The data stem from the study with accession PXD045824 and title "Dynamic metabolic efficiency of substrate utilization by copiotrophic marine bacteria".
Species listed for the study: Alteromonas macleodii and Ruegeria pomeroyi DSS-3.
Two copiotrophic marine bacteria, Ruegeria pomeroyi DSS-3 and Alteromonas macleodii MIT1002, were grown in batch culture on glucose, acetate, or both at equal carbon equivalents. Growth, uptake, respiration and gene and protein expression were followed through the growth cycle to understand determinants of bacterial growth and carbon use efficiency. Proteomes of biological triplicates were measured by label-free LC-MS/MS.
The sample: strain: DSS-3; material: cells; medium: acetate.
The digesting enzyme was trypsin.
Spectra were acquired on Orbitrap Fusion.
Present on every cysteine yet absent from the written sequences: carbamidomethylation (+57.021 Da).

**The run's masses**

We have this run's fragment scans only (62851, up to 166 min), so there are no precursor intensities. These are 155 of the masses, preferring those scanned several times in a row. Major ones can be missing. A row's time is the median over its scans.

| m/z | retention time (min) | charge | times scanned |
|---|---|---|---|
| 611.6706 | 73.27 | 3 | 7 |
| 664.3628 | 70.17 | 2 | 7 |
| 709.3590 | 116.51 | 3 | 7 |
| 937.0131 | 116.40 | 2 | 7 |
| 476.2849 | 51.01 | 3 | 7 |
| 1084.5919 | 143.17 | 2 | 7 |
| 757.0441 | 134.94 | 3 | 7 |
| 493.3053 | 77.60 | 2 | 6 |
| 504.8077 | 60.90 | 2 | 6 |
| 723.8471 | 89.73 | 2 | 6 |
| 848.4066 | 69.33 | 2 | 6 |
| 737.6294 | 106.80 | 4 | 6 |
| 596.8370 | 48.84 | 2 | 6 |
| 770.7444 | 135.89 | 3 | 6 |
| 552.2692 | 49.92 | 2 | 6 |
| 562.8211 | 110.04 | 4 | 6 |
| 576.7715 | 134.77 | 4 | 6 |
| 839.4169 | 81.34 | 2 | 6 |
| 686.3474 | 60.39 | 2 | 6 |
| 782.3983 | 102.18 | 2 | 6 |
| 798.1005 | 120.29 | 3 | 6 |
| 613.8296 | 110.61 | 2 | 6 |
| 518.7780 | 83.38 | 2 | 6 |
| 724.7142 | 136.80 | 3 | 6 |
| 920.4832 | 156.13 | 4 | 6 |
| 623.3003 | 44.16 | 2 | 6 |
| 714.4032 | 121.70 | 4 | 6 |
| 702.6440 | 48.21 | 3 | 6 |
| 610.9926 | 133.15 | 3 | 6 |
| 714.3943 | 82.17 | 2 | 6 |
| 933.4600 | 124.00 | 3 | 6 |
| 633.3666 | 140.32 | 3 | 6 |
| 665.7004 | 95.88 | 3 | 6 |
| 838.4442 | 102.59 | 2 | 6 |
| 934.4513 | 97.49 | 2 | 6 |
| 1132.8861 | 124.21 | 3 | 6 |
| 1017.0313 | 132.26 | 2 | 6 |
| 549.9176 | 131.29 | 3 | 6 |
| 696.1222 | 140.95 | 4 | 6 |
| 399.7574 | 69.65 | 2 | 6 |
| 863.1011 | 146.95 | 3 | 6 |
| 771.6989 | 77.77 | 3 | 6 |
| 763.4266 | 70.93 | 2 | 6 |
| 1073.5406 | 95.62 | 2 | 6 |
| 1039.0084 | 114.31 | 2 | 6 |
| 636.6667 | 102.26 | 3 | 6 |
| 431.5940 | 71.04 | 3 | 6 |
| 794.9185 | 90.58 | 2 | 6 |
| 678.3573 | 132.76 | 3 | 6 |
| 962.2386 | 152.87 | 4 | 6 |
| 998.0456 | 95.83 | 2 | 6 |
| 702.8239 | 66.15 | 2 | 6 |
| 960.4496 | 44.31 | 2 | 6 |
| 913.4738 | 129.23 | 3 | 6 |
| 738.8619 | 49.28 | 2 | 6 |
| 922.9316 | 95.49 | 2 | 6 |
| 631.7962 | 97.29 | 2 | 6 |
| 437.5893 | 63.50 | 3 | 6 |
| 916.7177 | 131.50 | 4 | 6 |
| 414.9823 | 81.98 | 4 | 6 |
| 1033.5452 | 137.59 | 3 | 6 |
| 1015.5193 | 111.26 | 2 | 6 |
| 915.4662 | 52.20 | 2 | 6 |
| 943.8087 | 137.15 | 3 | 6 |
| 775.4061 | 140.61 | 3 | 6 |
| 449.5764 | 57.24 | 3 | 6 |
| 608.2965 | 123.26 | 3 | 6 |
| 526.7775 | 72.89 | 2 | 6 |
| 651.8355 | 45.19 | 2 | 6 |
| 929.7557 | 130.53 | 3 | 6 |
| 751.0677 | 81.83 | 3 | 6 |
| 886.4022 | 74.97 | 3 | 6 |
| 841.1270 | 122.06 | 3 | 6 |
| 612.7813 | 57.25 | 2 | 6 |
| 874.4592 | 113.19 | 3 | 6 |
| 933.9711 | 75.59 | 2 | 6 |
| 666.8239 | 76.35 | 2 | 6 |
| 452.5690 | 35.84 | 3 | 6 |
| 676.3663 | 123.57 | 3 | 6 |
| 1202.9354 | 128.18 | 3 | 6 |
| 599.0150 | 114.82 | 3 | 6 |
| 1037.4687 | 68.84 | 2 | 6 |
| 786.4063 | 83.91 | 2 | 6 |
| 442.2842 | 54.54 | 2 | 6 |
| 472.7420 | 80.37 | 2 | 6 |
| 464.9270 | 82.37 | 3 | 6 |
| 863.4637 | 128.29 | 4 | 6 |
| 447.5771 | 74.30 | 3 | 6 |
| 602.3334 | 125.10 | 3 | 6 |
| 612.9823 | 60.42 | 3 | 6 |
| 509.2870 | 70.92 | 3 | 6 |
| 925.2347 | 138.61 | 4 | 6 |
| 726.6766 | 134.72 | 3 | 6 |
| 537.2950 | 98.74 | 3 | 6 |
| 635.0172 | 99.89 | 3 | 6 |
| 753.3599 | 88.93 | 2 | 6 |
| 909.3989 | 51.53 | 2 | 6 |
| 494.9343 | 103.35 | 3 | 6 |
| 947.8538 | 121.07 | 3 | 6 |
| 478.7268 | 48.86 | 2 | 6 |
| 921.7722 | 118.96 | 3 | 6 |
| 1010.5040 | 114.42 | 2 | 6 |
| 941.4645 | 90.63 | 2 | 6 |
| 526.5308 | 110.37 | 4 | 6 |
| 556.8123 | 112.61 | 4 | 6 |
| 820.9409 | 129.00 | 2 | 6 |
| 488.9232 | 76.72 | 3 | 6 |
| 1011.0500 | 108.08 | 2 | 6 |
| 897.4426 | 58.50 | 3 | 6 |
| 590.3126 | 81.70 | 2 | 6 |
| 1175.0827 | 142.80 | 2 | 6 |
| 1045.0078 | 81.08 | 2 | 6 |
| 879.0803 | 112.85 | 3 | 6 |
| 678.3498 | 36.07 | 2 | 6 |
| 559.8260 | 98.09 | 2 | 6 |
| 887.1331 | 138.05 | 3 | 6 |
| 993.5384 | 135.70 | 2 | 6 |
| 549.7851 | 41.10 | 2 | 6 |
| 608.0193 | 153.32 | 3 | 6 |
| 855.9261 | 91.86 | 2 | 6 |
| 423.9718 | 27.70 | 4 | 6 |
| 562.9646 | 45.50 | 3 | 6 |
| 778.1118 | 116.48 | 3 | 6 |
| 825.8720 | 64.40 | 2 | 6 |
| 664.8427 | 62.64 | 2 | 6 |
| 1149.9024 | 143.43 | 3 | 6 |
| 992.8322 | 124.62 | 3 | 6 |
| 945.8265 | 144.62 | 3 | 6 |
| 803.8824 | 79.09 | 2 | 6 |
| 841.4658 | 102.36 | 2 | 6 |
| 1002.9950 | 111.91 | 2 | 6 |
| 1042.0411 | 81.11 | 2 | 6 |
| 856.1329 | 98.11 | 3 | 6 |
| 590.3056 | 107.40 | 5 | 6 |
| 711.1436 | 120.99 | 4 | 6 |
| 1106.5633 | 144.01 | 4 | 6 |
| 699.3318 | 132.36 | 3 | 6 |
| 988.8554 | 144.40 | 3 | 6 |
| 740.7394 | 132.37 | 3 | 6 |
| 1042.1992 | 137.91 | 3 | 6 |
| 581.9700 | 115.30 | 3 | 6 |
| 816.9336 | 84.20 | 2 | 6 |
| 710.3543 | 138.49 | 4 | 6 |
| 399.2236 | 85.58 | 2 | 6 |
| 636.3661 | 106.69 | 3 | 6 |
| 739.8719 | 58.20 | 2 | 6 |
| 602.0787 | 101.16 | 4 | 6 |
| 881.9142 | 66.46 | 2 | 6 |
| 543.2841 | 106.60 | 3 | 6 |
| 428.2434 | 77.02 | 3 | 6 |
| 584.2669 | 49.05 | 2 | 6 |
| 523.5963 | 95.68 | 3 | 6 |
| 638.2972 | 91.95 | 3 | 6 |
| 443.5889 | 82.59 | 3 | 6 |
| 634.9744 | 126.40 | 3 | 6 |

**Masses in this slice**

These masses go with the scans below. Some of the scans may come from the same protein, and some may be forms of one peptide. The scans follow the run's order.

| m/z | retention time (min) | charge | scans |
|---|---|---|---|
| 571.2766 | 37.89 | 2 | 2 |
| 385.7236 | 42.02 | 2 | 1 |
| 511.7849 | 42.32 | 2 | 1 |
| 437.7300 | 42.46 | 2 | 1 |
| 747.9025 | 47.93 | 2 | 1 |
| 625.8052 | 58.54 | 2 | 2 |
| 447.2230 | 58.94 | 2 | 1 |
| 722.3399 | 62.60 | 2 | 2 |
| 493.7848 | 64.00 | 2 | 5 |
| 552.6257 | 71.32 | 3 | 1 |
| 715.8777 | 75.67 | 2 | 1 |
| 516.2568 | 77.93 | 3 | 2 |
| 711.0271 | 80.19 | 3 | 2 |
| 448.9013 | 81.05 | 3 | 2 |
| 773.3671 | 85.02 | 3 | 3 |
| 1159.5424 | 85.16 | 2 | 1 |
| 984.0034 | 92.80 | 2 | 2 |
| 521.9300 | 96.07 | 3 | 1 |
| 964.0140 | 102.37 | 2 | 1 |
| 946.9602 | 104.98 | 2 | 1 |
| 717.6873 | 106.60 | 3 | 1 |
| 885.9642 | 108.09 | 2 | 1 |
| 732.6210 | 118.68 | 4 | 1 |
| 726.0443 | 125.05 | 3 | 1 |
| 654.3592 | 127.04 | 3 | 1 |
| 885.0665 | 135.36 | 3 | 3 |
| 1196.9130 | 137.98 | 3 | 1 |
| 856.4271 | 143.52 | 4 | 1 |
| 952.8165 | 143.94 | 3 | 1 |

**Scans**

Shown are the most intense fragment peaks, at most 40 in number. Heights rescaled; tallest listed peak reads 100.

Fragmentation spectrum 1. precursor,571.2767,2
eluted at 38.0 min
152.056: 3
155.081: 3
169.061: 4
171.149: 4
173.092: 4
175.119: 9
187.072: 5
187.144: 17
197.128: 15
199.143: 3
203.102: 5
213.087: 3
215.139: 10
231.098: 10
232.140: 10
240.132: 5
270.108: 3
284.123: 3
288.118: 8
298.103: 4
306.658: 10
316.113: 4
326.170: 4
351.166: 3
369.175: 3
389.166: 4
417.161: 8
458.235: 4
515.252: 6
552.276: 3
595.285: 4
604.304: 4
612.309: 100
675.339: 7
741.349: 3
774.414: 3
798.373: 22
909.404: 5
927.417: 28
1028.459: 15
Marked peaks:
y1 175.119
y2 232.140
y4 458.235
y5 515.252
y6 612.309
y6++ 306.658
y7 741.349
y8 798.373
y9 927.417
y10 1028.459
b2 215.139
y6-NH3 595.285
y9-H2O 909.404
b2-H2O 197.128
b3-H2O 326.170
a2 187.144
internal PG 155.081
internal EG-H2O 169.061
internal EG 187.072
internal TE-CO 203.102
internal TE-H2O 213.087
internal TE 231.098
internal TEG-H2O 270.108
internal GEP 284.123
internal TEG 288.118
internal EGE-H2O 298.103
internal EGE 316.113
internal TEGE 417.161
Leading candidate: ITEGEPGPEGR
ID confidence: 0.99
From: DNA repair protein RecN (recN, Q5LU51)

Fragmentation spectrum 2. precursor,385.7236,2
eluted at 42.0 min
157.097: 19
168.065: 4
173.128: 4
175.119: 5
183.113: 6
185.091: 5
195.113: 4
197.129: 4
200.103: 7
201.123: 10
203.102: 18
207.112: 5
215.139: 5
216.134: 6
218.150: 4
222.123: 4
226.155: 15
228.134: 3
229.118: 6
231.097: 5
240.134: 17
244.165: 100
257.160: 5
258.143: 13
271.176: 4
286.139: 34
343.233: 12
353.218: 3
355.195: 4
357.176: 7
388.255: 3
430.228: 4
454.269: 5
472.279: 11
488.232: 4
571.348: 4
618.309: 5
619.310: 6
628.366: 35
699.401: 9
Marked peaks:
y2 244.165
y3 343.233
y4 472.279
y5 571.348
y6 628.366
y7 699.401
b3 200.103
y2-H2O 226.155
y4-H2O 454.269
internal GV 157.097
internal VP 197.129
internal VE-CO 201.123
internal AGV 228.134
internal VE 229.118
internal GVE 286.139
internal AGVE 357.176
Leading candidate: AAGVEVPK
ID confidence: 0.99
From: sn-glycerol-3-phosphate-binding periplasmic protein UgpB (ugpB, Q5LX31)

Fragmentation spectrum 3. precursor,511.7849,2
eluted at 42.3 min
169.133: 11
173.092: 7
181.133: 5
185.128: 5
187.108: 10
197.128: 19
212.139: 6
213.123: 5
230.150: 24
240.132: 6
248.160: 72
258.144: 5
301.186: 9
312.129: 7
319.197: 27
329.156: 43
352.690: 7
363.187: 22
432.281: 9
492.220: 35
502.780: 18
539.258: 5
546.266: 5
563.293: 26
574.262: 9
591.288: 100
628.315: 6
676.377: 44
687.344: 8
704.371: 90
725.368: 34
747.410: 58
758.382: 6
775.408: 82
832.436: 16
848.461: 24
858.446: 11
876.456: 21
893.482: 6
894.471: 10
Marked peaks:
y2 248.160
y3 319.197
y4 432.281
b3 329.156
b4 492.220
b5 591.288
b6 704.371
b6++ 352.690
b7 775.408
b8 876.456
y2-H2O 230.150
y3-H2O 301.186
b3-NH3 312.129
b5-NH3 574.262
b6-NH3 687.344
b7-NH3 758.382
b8-H2O 858.446
a5 563.293
a6 676.377
a7 747.410
a8 848.461
precursor-H2O++ 502.780
internal AT 173.092
internal LA 185.128
Leading candidate: RGDYVLATK
ID confidence: 0.99
From: Oxidoreductase, aldo/keto reductase family (SPO1433, Q5LTI1)

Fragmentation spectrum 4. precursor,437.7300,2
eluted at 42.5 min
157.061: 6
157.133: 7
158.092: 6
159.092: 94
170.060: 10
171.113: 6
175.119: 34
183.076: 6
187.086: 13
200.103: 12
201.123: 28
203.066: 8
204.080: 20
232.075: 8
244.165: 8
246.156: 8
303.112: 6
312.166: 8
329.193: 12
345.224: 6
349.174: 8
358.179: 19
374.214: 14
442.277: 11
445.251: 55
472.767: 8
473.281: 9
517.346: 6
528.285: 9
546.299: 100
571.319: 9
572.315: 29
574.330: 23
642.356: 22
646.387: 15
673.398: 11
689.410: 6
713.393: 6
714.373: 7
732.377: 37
Marked peaks:
y1 175.119
y2 246.156
y3 374.214
y4 445.251
y5 546.299
y6 732.377
y1-NH3 158.092
y5-H2O 528.285
y6-H2O 714.373
y6-NH3++ 358.179
internal AQ 200.103
imm W 159.092
Leading candidate: AAWTAQAR
ID confidence: 0.99
From: DNA repair protein RecN (recN, Q5LU51)

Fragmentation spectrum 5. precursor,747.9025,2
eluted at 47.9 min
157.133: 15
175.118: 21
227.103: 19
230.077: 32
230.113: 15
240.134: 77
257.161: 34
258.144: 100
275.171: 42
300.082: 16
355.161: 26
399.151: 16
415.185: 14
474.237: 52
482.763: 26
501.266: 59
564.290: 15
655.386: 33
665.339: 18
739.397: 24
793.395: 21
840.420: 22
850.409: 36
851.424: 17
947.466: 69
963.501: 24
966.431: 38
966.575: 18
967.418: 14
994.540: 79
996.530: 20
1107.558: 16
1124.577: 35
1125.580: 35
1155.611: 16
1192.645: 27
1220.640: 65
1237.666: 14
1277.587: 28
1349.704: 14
Marked peaks:
y2 275.171
y4 501.266
y8 840.420
y11 1124.577
y12 1237.666
b3 258.144
b7 655.386
b11 994.540
b13 1220.640
y2-H2O 257.161
y11-NH3 1107.558
b3-H2O 240.134
a13 1192.645
precursor-NH3++ 739.397
internal PE 227.103
internal QPE 355.161
y11 13C 1125.580
Leading candidate: GSLLGARPGGQPEQK
ID confidence: 0.90
From: Rhodanese domain-containing protein (SPO2900, Q5LPE8)

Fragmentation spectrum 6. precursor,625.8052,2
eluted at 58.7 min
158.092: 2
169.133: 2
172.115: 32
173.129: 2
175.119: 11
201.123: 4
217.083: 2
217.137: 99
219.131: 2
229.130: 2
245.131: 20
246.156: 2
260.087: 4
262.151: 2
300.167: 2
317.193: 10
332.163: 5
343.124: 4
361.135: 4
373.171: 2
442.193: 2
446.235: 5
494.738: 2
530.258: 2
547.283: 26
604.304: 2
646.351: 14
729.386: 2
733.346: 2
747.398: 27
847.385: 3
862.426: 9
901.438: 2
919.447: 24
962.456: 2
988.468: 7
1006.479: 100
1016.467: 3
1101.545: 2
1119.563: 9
Marked peaks:
y1 175.119
y2 246.156
y3 317.193
y4 446.235
y5 547.283
y6 646.351
y7 747.398
y8 862.426
y9 919.447
y10 1006.479
y11 1119.563
b2 245.131
b3 332.163
y1-NH3 158.092
y2-NH3 229.130
y3-NH3 300.167
y5-NH3 530.258
y7-H2O 729.386
y9-H2O 901.438
y10-H2O 988.468
y10-H2O++ 494.738
y11-H2O 1101.545
a2 217.137
internal LS-CO 173.129
internal LS 201.123
internal DT 217.083
internal SGD 260.087
internal SGDT 361.135
internal LSGD 373.171
Leading candidate: MLSGDTVTEAAR
ID confidence: 0.99
From: DNA repair protein RecN (recN, Q5LU51)

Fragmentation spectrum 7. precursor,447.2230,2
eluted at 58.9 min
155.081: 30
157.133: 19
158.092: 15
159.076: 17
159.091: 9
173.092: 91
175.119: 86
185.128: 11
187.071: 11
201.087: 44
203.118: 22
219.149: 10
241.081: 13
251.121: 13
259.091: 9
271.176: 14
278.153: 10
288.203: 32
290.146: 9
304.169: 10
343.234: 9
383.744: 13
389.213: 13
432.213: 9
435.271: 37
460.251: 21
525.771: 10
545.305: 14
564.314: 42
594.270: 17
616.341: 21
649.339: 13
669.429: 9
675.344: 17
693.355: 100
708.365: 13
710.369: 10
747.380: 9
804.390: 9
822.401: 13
Marked peaks:
y1 175.119
y2 288.203
y3 435.271
y4 564.314
y5 693.355
y6 822.401
b2 201.087
y1-NH3 158.092
y2-NH3 271.176
y5-H2O 675.344
y6-H2O 804.390
a2 173.092
internal EE-H2O 241.081
internal EE 259.091
Leading candidate: AEEEFLR
ID confidence: 0.99
From: DNA repair protein RecN (recN, Q5LU51)

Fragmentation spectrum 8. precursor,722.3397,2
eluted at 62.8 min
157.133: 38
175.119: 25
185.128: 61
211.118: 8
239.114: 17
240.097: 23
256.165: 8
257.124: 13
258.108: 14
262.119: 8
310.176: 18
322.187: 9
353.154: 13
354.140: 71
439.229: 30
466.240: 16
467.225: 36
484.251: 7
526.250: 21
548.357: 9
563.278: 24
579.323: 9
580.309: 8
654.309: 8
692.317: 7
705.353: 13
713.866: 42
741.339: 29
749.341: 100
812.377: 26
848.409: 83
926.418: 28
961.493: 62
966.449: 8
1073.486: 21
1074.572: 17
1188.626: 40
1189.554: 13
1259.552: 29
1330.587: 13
Marked peaks:
y2 310.176
y4 526.250
y5 654.309
y6 741.339
y7 812.377
y8 926.418
y9 1073.486
y11 1259.552
y12 1330.587
b2 185.128
b3 256.165
a2 157.133
internal AAD 258.108
Leading candidate: IAADFNASQSEYK
ID confidence: 0.99
From: sn-glycerol-3-phosphate-binding periplasmic protein UgpB (ugpB, Q5LX31)

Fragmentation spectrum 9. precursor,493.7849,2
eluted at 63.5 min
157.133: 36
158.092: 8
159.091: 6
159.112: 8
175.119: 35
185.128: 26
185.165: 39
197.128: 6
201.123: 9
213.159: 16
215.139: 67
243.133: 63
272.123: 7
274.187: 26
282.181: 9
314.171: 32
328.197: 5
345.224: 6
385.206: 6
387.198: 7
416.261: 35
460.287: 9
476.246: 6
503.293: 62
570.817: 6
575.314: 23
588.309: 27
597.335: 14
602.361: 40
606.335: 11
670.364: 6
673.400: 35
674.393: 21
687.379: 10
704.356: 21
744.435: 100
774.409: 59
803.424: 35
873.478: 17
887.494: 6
Marked peaks:
y1 175.119
y3 345.224
y4 416.261
y5 503.293
y6 602.361
y7 673.400
y8 744.435
y9 873.478
b2 243.133
b3 314.171
b4 385.206
y1-NH3 158.092
y3-NH3 328.197
a2 215.139
internal AL-CO 157.133
internal AL 185.128
internal EAA 272.123
Leading candidate: LEAAVSALGR
ID confidence: 0.99
From: DNA repair protein RecN (recN, Q5LU51)
Looks chimeric with: VLSVGDGIAR (2+, m/z 493.78): b2 213.159, y6 588.309, y7 687.379, y8 774.409, y9 887.494

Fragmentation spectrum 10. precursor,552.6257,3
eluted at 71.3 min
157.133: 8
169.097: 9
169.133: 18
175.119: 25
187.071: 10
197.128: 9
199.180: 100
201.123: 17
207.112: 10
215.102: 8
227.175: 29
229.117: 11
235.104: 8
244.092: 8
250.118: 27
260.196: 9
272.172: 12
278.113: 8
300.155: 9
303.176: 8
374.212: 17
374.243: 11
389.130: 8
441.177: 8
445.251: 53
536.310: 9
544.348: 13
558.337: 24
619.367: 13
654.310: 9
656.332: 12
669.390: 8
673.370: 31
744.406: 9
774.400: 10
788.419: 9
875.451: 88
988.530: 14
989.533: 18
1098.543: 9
Marked peaks:
y1 175.119
y2 303.176
y3 374.212
y4 445.251
y5 558.337
y6 673.370
y7 744.406
b7 669.390
b12 1098.543
y6-NH3 656.332
b2-NH3 169.097
internal DAG 244.092
internal ALD 300.155
Leading candidate: GKLAALDAGDADLAAQR
ID confidence: 0.99
From: DNA repair protein RecN (recN, Q5LU51)
Looks chimeric with: ILSDEGINIK (2+, m/z 551.31): b2 227.175, y2 260.196, y5 544.348, y7 788.419, y8 875.451, y9 988.530

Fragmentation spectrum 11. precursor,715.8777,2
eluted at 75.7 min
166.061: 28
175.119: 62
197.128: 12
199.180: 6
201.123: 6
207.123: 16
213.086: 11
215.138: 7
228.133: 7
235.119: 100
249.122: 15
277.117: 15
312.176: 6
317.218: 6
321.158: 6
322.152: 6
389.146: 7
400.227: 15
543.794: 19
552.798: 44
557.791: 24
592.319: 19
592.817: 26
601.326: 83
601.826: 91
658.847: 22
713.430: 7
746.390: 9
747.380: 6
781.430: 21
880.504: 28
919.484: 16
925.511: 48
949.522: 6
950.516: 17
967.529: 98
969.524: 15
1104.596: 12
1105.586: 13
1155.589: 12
Marked peaks: nothing assigned
Leading candidate: none found

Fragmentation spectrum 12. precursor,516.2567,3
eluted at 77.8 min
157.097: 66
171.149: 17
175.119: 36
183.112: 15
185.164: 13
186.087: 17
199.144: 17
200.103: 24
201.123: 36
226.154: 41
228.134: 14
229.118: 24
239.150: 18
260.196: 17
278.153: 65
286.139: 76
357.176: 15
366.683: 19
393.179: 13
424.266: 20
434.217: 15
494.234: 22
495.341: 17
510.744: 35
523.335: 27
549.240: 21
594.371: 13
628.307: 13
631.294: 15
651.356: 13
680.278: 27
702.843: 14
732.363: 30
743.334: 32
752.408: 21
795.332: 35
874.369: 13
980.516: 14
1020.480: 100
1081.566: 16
Marked peaks:
y2 278.153
y3 393.179
y6 795.332
y8 1020.480
y8++ 510.744
y12++ 702.843
b3 200.103
internal AGV 228.134
internal GVE 286.139
internal AGVE 357.176
internal PKTWD 628.307
internal PKTWDD 743.334
Leading candidate: AAGVEVPKTWDDMK
ID confidence: 0.90
From: sn-glycerol-3-phosphate-binding periplasmic protein UgpB (ugpB, Q5LX31)

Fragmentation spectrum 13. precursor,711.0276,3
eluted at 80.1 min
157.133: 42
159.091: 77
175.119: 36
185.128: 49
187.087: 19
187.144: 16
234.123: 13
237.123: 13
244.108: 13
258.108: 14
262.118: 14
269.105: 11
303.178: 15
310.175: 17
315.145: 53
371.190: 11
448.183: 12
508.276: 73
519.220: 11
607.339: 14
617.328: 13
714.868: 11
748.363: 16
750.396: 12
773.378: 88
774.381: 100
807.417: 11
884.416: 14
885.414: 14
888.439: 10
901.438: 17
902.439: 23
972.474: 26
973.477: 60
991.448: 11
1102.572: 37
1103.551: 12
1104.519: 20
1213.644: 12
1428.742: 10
Compared with scan 8, this peptide measures about 687.40 Da heavier. The peaks in common include that scan's b2 and y2. Moved by the same mass: scan 8's y4 to 1213.644 (y10 here), y6 to 1428.742 (y12 here).
Marked peaks:
y2 310.175
y4 508.276
y5 607.339
y10 1213.644
y12 1428.742
y12++ 714.868
y13++ 750.396
y14++ 807.417
b2 185.128
b4 371.190
b17-H2O++ 902.439
a2 157.133
internal AAD 258.108
internal ADFN 448.183
Leading candidate: IAADFNASQSEYKVVPTYK
ID confidence: 0.99
From: sn-glycerol-3-phosphate-binding periplasmic protein UgpB (ugpB, Q5LX31)

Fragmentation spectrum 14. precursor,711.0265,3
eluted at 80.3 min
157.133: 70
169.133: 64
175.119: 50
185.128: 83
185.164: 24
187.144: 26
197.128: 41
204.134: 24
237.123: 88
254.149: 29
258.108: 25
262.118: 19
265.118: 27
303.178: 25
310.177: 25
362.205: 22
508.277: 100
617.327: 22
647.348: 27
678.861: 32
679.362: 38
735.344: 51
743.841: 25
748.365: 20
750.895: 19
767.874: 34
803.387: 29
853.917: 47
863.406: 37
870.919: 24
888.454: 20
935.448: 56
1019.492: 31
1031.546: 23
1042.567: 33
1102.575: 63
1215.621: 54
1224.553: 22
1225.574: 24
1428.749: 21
Same precursor as scan 13 and at about the same time. Shared peaks include scan 13's b2, y2, y4 and y12.
Marked peaks:
y2 310.177
y4 508.277
y12 1428.749
b2 185.128
b15-H2O++ 803.387
a2 157.133
internal AAD 258.108
Leading candidate: IAADFNASQSEYKVVPTYK
ID confidence: 0.60
From: sn-glycerol-3-phosphate-binding periplasmic protein UgpB (ugpB, Q5LX31), if the peptide is right

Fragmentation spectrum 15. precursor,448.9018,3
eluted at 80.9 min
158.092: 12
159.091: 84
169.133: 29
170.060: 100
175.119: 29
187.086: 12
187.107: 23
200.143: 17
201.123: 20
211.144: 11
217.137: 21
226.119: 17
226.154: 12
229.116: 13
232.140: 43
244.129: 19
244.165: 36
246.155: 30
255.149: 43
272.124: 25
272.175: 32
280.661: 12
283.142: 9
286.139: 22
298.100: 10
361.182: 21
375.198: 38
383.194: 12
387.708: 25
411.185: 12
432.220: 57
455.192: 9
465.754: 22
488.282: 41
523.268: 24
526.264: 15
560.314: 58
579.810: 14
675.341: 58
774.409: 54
Marked peaks:
y1 175.119
y2 232.140
y3 361.182
y4 432.220
y5 560.314
y5++ 280.661
y6 675.341
y7 774.409
y7++ 387.708
y9++ 465.754
y10++ 523.268
y11++ 579.810
y1-NH3 158.092
a2 272.175
internal LD-CO 201.123
internal LD 229.116
internal DK 244.129
internal DGV 272.124
internal LDG 286.139
imm W 159.091
Leading candidate: WLDGVVDKAEGR
ID confidence: 0.99
From: DNA repair protein RecN (recN, Q5LU51)

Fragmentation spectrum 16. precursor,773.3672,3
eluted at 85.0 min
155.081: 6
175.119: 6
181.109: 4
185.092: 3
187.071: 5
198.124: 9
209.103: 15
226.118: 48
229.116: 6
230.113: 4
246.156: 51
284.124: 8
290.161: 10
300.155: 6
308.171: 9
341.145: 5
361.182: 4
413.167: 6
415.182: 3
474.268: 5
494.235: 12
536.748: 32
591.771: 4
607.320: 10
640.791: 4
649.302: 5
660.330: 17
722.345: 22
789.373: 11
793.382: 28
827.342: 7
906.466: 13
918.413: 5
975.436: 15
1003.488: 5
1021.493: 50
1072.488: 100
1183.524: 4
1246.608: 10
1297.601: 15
Marked peaks:
y1 175.119
y2 246.156
y3 361.182
y4 474.268
y6 660.330
y7 789.373
y8 918.413
y9 975.436
y10 1072.488
y10++ 536.748
y12 1297.601
y12++ 649.302
b2 209.103
b3 308.171
b5 494.235
b6 607.320
b7 722.345
b8 793.382
b9 906.466
b10 1021.493
b12 1246.608
y11-NH3 1183.524
y11-H2O++ 591.771
y12-NH3++ 640.791
b3-H2O 290.161
b10-H2O 1003.488
a2 181.109
internal PG 155.081
internal GE 187.071
internal PQ-CO 198.124
internal PQ 226.118
internal LD 229.116
internal PGE 284.124
internal GEL 300.155
internal DPQ 341.145
internal PGEE 413.167
internal GELD 415.182
Leading candidate: HAVGELDALDPQPGEEGELDAR
ID confidence: 0.99
From: DNA repair protein RecN (recN, Q5LU51)

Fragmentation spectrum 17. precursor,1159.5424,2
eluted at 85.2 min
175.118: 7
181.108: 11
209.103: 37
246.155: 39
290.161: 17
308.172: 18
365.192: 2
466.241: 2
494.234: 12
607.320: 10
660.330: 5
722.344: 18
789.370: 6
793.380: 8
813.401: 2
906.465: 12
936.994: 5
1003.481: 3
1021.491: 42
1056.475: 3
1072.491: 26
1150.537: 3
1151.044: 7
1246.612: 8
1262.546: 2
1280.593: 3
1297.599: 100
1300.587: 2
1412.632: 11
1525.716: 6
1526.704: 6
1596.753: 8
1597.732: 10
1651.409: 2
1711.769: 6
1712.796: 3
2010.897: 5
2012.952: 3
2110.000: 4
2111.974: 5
Same neutral mass as scan 16, at another charge and at about the same time. The peaks in common include that scan's b10, b12, y1, y2, y6, y7, y10 and y12.
Marked peaks:
y1 175.118
y2 246.155
y6 660.330
y7 789.370
y10 1072.491
y12 1297.599
y13 1412.632
y14 1525.716
y15 1596.753
y16 1711.769
y19 2010.897
y20 2110.000
b2 209.103
b3 308.172
b4 365.192
b5 494.234
b6 607.320
b7 722.344
b8 793.380
b9 906.465
b10 1021.491
b12 1246.612
b3-H2O 290.161
b10-H2O 1003.481
a2 181.108
a5 466.241
precursor-H2O++ 1150.537
precursor-NH3++ 1151.044
Leading candidate: HAVGELDALDPQPGEEGELDAR
ID confidence: 0.99
From: DNA repair protein RecN (recN, Q5LU51)

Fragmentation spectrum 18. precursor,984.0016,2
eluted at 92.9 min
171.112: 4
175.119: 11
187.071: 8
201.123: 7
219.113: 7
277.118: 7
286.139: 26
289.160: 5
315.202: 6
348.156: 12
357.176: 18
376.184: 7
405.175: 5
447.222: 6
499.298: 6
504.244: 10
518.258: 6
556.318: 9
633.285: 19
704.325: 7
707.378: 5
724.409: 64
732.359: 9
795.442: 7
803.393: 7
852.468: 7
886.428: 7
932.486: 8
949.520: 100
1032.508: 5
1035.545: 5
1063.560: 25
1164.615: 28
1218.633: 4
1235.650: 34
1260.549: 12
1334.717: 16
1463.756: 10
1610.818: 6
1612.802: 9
Marked peaks:
y1 175.119
y2 289.160
y4 499.298
y5 556.318
y7 724.409
y8 795.442
y9 852.468
y10 949.520
y11 1063.560
y12 1164.615
y13 1235.650
y14 1334.717
y15 1463.756
y16 1610.818
b2 187.071
b3 286.139
b4 357.176
b5 504.244
b6 633.285
b7 732.359
b8 803.393
y7-NH3 707.378
y10-NH3 932.486
y13-NH3 1218.633
b9-H2O 886.428
internal AV 171.112
internal AF 219.113
internal FE 277.118
internal AFE 348.156
internal FEV 376.184
internal VAFE 447.222
Leading candidate: DAVAFEVATNPGAPAGPLNR
ID confidence: 0.99
From: DNA repair protein RecN (recN, Q5LU51)

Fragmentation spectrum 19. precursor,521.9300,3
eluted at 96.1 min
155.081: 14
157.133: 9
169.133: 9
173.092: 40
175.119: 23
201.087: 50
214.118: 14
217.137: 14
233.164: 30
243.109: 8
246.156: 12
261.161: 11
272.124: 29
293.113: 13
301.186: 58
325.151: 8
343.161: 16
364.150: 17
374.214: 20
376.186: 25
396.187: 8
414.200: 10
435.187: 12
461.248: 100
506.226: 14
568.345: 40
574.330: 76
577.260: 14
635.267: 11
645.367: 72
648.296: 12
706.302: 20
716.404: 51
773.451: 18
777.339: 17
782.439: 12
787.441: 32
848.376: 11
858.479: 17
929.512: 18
Marked peaks:
y1 175.119
y2 246.156
y3 374.214
y4 461.248
y5 574.330
y6 645.367
y7 716.404
y8 787.441
y9 858.479
y10 929.512
b2 201.087
b3 272.124
b4 343.161
b5 506.226
b6 635.267
b7 706.302
b8 777.339
b9 848.376
b4-H2O 325.151
a2 173.092
internal AAA 214.118
internal YE 293.113
internal AYE 364.150
internal EAAY 435.187
Leading candidate: AEAAYEAAAAALSQAR
ID confidence: 0.99
From: DNA repair protein RecN (recN, Q5LU51)

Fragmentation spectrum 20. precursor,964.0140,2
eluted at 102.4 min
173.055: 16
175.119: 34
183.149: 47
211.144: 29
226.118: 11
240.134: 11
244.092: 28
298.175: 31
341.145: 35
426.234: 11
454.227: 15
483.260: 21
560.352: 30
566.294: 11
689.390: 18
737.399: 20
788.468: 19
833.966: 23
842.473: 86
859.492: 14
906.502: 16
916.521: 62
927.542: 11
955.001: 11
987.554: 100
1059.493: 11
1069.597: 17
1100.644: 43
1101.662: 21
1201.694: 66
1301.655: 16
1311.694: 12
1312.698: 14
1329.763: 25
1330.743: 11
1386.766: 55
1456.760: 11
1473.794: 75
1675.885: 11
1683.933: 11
Marked peaks:
y1 175.119
y5 560.352
y6 689.390
y7 788.468
y8 859.492
y9 916.521
y10 987.554
y11 1100.644
y12 1201.694
y13 1329.763
y14 1386.766
y15 1473.794
y15++ 737.399
y17 1683.933
y17++ 842.473
y19++ 906.502
b2 173.055
b3 244.092
b4 341.145
b5 454.227
y13-NH3 1312.698
y15-NH3 1456.760
y17-NH3++ 833.966
a5 426.234
precursor-H2O++ 955.001
internal PI-CO 183.149
internal PI 211.144
internal GAP 226.118
internal PIS 298.175
Leading candidate: DGAPISGQTIAGAVEGSLKR
ID confidence: 0.99
From: Oxidoreductase, aldo/keto reductase family (SPO1433, Q5LTI1)

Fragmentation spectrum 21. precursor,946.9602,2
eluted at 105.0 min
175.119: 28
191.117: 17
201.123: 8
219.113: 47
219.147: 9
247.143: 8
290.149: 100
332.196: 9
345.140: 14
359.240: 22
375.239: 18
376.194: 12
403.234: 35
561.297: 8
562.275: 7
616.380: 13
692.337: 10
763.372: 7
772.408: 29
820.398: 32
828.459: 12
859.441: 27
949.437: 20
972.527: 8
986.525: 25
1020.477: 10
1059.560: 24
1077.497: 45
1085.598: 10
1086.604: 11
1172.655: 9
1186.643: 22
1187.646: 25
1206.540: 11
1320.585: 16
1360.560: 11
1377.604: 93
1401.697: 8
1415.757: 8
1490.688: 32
Marked peaks:
y1 175.119
y3 359.240
y5 561.297
y6 692.337
y7 763.372
y8 820.398
y9 949.437
y10 1020.477
y11 1077.497
y12 1206.540
y13 1320.585
y14 1377.604
y15 1490.688
b2 219.113
b3 290.149
b4 403.234
a2 191.117
a4 375.239
internal FAL 332.196
Leading candidate: AFALIGNEGAEGAMSDAIR
ID confidence: 0.99
From: DNA repair protein RecN (recN, Q5LU51)
Looks chimeric with: FVSAADITVGTPDISLAGR (2+, m/z 945.50): b2 247.143, y6 616.380, y8 828.459, y10 986.525, y11 1085.598, y12 1186.643

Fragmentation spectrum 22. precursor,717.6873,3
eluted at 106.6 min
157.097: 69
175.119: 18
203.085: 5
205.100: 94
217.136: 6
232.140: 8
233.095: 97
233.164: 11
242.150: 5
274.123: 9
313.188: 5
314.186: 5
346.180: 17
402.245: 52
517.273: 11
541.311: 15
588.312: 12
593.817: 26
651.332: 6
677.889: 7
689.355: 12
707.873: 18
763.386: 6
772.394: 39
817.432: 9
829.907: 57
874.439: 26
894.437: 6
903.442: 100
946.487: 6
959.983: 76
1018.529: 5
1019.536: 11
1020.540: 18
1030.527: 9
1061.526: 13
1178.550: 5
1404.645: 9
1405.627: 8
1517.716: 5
Marked peaks:
y1 175.119
y2 232.140
y4 402.245
y5 517.273
y6 588.312
y7 689.355
y10 874.439
y12 1030.527
y13++ 593.817
y14++ 651.332
y15++ 707.873
y16++ 772.394
y17++ 829.907
y18++ 903.442
y19++ 959.983
b2 233.095
b3 346.180
b10 1178.550
y3-NH3 314.186
y16-H2O++ 763.386
y18-H2O++ 894.437
a2 205.100
internal GV 157.097
Leading candidate: TMIFDEIDRGVGGATADAVGR
ID confidence: 0.99
From: DNA repair protein RecN (recN, Q5LU51)

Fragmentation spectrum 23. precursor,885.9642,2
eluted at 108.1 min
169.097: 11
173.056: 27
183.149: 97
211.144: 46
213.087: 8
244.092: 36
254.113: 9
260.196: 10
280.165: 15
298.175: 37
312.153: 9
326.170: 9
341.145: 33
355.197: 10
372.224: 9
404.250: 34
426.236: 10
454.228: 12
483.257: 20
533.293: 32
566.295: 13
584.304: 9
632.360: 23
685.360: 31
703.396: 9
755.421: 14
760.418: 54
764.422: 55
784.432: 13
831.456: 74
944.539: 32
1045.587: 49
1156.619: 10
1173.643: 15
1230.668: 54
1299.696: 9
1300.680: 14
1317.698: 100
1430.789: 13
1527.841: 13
Against scan 20, the neutral mass is about 156.10 Da lighter. Recurring here: that scan's b2, b3, b4 and b5. Shifted by that mass: scan 20's y5 to 404.250 (y4 here), y6 to 533.293 (y5 here), y7 to 632.360 (y6 here), y8 to 703.396 (y7 here), y9 to 760.418 (y8 here).
Marked peaks:
y2 260.196
y4 404.250
y5 533.293
y6 632.360
y7 703.396
y8 760.418
y9 831.456
y10 944.539
y11 1045.587
y12 1173.643
y13 1230.668
y14 1317.698
y15 1430.789
y16 1527.841
y16++ 764.422
b2 173.056
b3 244.092
b4 341.145
b5 454.228
y12-NH3 1156.619
y14-H2O 1299.696
y14-NH3 1300.680
y16-H2O++ 755.421
a5 426.236
internal AP 169.097
internal PI-CO 183.149
internal PI 211.144
internal PIS-H2O 280.165
internal PIS 298.175
internal PISG 355.197
internal PISGQ 483.257
internal PISGQT 584.304
Leading candidate: DGAPISGQTIAGAVEGSLK
ID confidence: 0.99
From: Oxidoreductase, aldo/keto reductase family (SPO1433, Q5LTI1)

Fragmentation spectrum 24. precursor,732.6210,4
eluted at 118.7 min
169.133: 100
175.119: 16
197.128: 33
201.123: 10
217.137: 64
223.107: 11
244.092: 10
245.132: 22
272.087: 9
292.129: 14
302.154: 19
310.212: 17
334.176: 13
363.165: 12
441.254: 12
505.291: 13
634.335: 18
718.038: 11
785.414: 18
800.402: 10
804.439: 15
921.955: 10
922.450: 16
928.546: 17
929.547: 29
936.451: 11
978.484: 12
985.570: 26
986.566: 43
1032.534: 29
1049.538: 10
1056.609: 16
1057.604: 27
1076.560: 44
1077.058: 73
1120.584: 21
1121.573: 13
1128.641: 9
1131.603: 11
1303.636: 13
Marked peaks: nothing assigned
Leading candidate: unassigned

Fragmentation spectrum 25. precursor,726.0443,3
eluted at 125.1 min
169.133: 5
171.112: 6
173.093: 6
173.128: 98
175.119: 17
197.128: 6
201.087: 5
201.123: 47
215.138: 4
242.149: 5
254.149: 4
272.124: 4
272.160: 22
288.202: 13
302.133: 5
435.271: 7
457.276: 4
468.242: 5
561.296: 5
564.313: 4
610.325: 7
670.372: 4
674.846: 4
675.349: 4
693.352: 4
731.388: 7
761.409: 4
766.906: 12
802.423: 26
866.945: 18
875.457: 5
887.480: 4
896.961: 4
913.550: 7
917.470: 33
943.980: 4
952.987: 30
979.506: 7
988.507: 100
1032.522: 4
Compared with scan 7, the neutral mass is about 1282.68 Da heavier. The peaks in common include that scan's y1, y2, y3, y4 and y5.
Marked peaks:
y1 175.119
y2 288.202
y3 435.271
y4 564.313
y5 693.352
y10++ 610.325
y11++ 674.846
y12++ 731.388
y13++ 766.906
y14++ 802.423
y15++ 866.945
y16++ 917.470
y17++ 952.987
y18++ 988.507
b2 201.123
b3 272.160
y5-H2O 675.349
y17-H2O++ 943.980
y18-H2O++ 979.506
b3-H2O 254.149
a2 173.128
internal VA 171.112
internal AT 173.093
internal EA 201.087
internal VAA 242.149
internal EAA 272.124
internal ATE 302.133
Leading candidate: TVAATEAALEAVRAEEEFLR
ID confidence: 0.99
From: DNA repair protein RecN (recN, Q5LU51)

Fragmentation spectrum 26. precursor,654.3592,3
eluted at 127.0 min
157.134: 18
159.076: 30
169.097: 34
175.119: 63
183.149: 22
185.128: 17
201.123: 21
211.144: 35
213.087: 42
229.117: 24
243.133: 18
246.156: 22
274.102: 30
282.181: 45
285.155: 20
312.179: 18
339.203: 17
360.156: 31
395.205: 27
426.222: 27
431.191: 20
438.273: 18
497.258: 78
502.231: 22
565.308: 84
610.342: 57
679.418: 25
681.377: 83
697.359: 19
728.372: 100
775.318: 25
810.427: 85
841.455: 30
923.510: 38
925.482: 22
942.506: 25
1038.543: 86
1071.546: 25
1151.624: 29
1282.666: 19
Marked peaks:
y1 175.119
y2 312.179
y3 426.222
y4 497.258
y5 610.342
y6 681.377
y7 810.427
y8 923.510
y9 1038.543
y10 1151.624
y11 1282.666
b2 211.144
b3 282.181
b7 679.418
y12-NH3++ 697.359
a2 183.149
internal AL-CO 157.134
internal PA 169.097
internal AL 185.128
internal LD-CO 201.123
internal LD 229.117
internal LE 243.133
internal GVQ 285.155
internal PALG 339.203
internal PALGV 438.273
Leading candidate: LPALGVQMLDLEALANHR
ID confidence: 0.99
From: Rhodanese domain-containing protein (SPO2900, Q5LPE8)
Looks chimeric with: SADPDFAAIETLYGIGYR (3+, m/z 653.65): b2 159.076, b3 274.102, y3 395.205, y5 565.308, y6 728.372, y7 841.455, y8 942.506, y9 1071.546

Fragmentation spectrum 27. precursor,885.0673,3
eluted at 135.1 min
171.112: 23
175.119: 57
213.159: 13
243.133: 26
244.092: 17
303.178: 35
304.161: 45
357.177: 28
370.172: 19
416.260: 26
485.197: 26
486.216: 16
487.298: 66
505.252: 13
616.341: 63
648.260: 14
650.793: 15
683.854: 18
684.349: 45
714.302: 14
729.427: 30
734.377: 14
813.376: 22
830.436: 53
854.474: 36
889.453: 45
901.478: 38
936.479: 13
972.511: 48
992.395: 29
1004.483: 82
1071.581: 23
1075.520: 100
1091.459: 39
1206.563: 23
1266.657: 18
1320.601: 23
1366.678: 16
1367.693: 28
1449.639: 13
Marked peaks:
y1 175.119
y2 303.178
y3 416.260
y4 487.298
y5 616.341
y6 729.427
y7 889.453
y8 1004.483
y9 1075.520
y10 1206.563
y11 1320.601
y12 1449.639
b6 648.260
b10 992.395
b11 1091.459
internal VL 213.159
internal LE 243.133
internal QD 244.092
internal PSGQ 370.172
internal PSGQD 485.197
Leading candidate: YDPSGQDTGAVLENMADCLEALQR
ID confidence: 0.99
From: Oxidoreductase, aldo/keto reductase family (SPO1433, Q5LTI1)
Looks chimeric with: VAADDILRPGTEEVLVAAGQLIDER (3+, m/z 884.14): b2 171.112, y2 304.161, b4 357.177, y7 830.436, b8 854.474, y8 901.478, y9 972.511, y10 1071.581

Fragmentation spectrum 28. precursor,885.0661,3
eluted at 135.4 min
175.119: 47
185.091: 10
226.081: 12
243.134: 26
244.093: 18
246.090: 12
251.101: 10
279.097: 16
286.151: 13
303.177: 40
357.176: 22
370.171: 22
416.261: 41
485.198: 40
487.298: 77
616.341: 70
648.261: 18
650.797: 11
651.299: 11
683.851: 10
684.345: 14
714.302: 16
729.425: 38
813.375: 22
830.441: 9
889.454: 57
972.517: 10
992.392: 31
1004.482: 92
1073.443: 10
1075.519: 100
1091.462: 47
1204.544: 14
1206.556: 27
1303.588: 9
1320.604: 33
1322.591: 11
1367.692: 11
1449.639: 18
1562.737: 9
Same precursor as scan 27 and at about the same time. Recurring here: that scan's y5, y6, y7, y8, y9, y10, y11 and y12.
Marked peaks:
y1 175.119
y2 303.177
y3 416.261
y4 487.298
y5 616.341
y6 729.425
y7 889.454
y8 1004.482
y9 1075.519
y10 1206.556
y11 1320.604
y12 1449.639
y13 1562.737
b2 279.097
b6 648.261
b10 992.392
b11 1091.462
b12 1204.544
y2-NH3 286.151
b11-H2O 1073.443
a2 251.101
internal PS 185.091
internal LE 243.134
internal QD 244.093
internal NM 246.090
internal LEN 357.176
internal PSGQ 370.171
internal PSGQD 485.198
Leading candidate: YDPSGQDTGAVLENMADCLEALQR
ID confidence: 0.99
From: Oxidoreductase, aldo/keto reductase family (SPO1433, Q5LTI1)

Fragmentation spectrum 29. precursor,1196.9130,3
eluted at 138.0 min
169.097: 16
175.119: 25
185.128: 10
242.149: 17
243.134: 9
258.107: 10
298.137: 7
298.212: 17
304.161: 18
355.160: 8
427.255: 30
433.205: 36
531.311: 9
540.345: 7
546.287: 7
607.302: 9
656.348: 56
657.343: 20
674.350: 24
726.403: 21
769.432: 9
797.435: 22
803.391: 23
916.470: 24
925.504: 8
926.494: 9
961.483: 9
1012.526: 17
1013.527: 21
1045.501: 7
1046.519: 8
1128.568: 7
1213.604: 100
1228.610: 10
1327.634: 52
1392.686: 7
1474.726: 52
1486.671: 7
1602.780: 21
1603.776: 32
Marked peaks:
y1 175.119
y2 304.161
y3 433.205
y4 546.287
y5 674.350
y6 803.391
y7 916.470
y8 1045.501
y10 1213.604
y10++ 607.302
y11 1327.634
y12 1474.726
y13 1602.780
b2 185.128
b3 298.212
b4 427.255
b5 540.345
b7 726.403
b8 797.435
b9 925.504
b10 1012.526
y5-H2O 656.348
y26-H2O++ 1486.671
internal PA 169.097
internal LQ 242.149
internal IE 243.134
internal EQ 258.107
internal PAE 298.137
b10 13C 1013.527
y13 13C 1603.776
Leading candidate: ALIELGEAQSGVEDCLDALQFNPAELEQIEER with an M+2 precursor
ID confidence: 0.98
From: DNA repair protein RecN (recN, Q5LU51)

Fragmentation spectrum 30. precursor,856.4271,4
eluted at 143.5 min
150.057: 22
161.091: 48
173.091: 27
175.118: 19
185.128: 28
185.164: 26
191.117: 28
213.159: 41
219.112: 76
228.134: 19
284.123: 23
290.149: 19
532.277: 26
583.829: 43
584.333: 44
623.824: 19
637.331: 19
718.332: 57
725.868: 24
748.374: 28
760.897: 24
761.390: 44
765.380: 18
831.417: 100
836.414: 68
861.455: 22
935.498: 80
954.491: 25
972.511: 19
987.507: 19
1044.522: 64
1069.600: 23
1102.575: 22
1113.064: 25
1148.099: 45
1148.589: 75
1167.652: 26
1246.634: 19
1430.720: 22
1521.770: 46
Marked peaks: nothing assigned
Leading candidate: not identified

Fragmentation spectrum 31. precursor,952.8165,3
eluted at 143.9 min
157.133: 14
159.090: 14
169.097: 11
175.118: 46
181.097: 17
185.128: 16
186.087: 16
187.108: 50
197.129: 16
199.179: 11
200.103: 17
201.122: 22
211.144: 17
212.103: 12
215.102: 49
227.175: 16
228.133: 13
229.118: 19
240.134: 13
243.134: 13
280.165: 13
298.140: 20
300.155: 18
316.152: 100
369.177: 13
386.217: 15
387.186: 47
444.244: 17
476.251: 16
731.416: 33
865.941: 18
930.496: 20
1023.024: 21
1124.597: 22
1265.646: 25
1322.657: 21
Marked peaks:
y1 175.118
y9 930.496
y17++ 865.941
b2 215.102
a2 187.108
imm W 159.090
Leading candidate: DVINEELEALWAGDKTAAQALAAATER
ID confidence: 0.60
From: sn-glycerol-3-phosphate-binding periplasmic protein UgpB (ugpB, Q5LX31), if the peptide is right

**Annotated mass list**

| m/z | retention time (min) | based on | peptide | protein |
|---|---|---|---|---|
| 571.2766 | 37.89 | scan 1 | ITEGEPGPEGR | recN |
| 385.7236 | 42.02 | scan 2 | AAGVEVPK | ugpB |
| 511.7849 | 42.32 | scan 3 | RGDYVLATK | Oxidoreductase, aldo/keto reductase family (Q5LTI1) |
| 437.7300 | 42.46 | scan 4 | AAWTAQAR | recN |
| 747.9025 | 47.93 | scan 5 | GSLLGARPGGQPEQK | Rhodanese domain-containing protein (Q5LPE8) |
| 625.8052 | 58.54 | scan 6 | MLSGDTVTEAAR | recN |
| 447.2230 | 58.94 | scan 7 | AEEEFLR | recN |
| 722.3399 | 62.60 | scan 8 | IAADFNASQSEYK | ugpB |
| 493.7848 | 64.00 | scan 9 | LEAAVSALGR | recN |
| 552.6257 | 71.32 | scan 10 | GKLAALDAGDADLAAQR | recN |
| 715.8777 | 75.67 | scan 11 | no label | - |
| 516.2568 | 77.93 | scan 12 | AAGVEVPKTWDDMK | ugpB |
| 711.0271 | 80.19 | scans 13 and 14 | IAADFNASQSEYKVVPTYK | ugpB |
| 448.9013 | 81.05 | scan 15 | WLDGVVDKAEGR | recN |
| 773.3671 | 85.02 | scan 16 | HAVGELDALDPQPGEEGELDAR | recN |
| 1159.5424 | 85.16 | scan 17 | HAVGELDALDPQPGEEGELDAR | recN |
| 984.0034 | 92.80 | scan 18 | DAVAFEVATNPGAPAGPLNR | recN |
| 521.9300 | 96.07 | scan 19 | AEAAYEAAAAALSQAR | recN |
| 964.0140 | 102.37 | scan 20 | DGAPISGQTIAGAVEGSLKR | Oxidoreductase, aldo/keto reductase family (Q5LTI1) |
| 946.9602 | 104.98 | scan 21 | AFALIGNEGAEGAMSDAIR | recN |
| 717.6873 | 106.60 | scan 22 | TMIFDEIDRGVGGATADAVGR | recN |
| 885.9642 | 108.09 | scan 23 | DGAPISGQTIAGAVEGSLK | Oxidoreductase, aldo/keto reductase family (Q5LTI1) |
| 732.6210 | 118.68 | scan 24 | no label | - |
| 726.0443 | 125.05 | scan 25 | TVAATEAALEAVRAEEEFLR | recN |
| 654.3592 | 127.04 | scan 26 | LPALGVQMLDLEALANHR | Rhodanese domain-containing protein (Q5LPE8) |
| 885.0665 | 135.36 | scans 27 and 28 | YDPSGQDTGAVLENMADCLEALQR | Oxidoreductase, aldo/keto reductase family (Q5LTI1) |
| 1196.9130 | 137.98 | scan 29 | ALIELGEAQSGVEDCLDALQFNPAELEQIEER with an M+2 precursor | recN |
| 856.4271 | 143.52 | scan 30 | no label | - |
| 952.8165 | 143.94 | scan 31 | DVINEELEALWAGDKTAAQALAAATER (uncertain) | ugpB, if the peptide is right |

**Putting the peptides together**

- Scans 1, 4, 6, 7, 9, 10, 15, 16, 17, 18, 19, 21, 22, 25 and 29: 14 peptides of DNA repair protein RecN (recN, Q5LU51). These scans cover residues 161-168, 172-213, 230-302, 329-345, 351-366, 395-425, 451-471 and 529-540 of its 549 residues.
- Scans 2, 8, 12 and 13: 4 peptides of sn-glycerol-3-phosphate-binding periplasmic protein UgpB (ugpB, Q5LX31). These scans cover residues 71-89 and 184-197 of its 461 residues. Scans 14 and 31 may belong here too.
- Scans 3, 20, 23, 27 and 28: 4 peptides of Oxidoreductase, aldo/keto reductase family (SPO1433, Q5LTI1). These scans cover residues 81-89, 100-119 and 146-169 of its 348 residues.
- Scans 5 and 26: 2 peptides of Rhodanese domain-containing protein (SPO2900, Q5LPE8). These scans cover residues 161-193 of its 350 residues.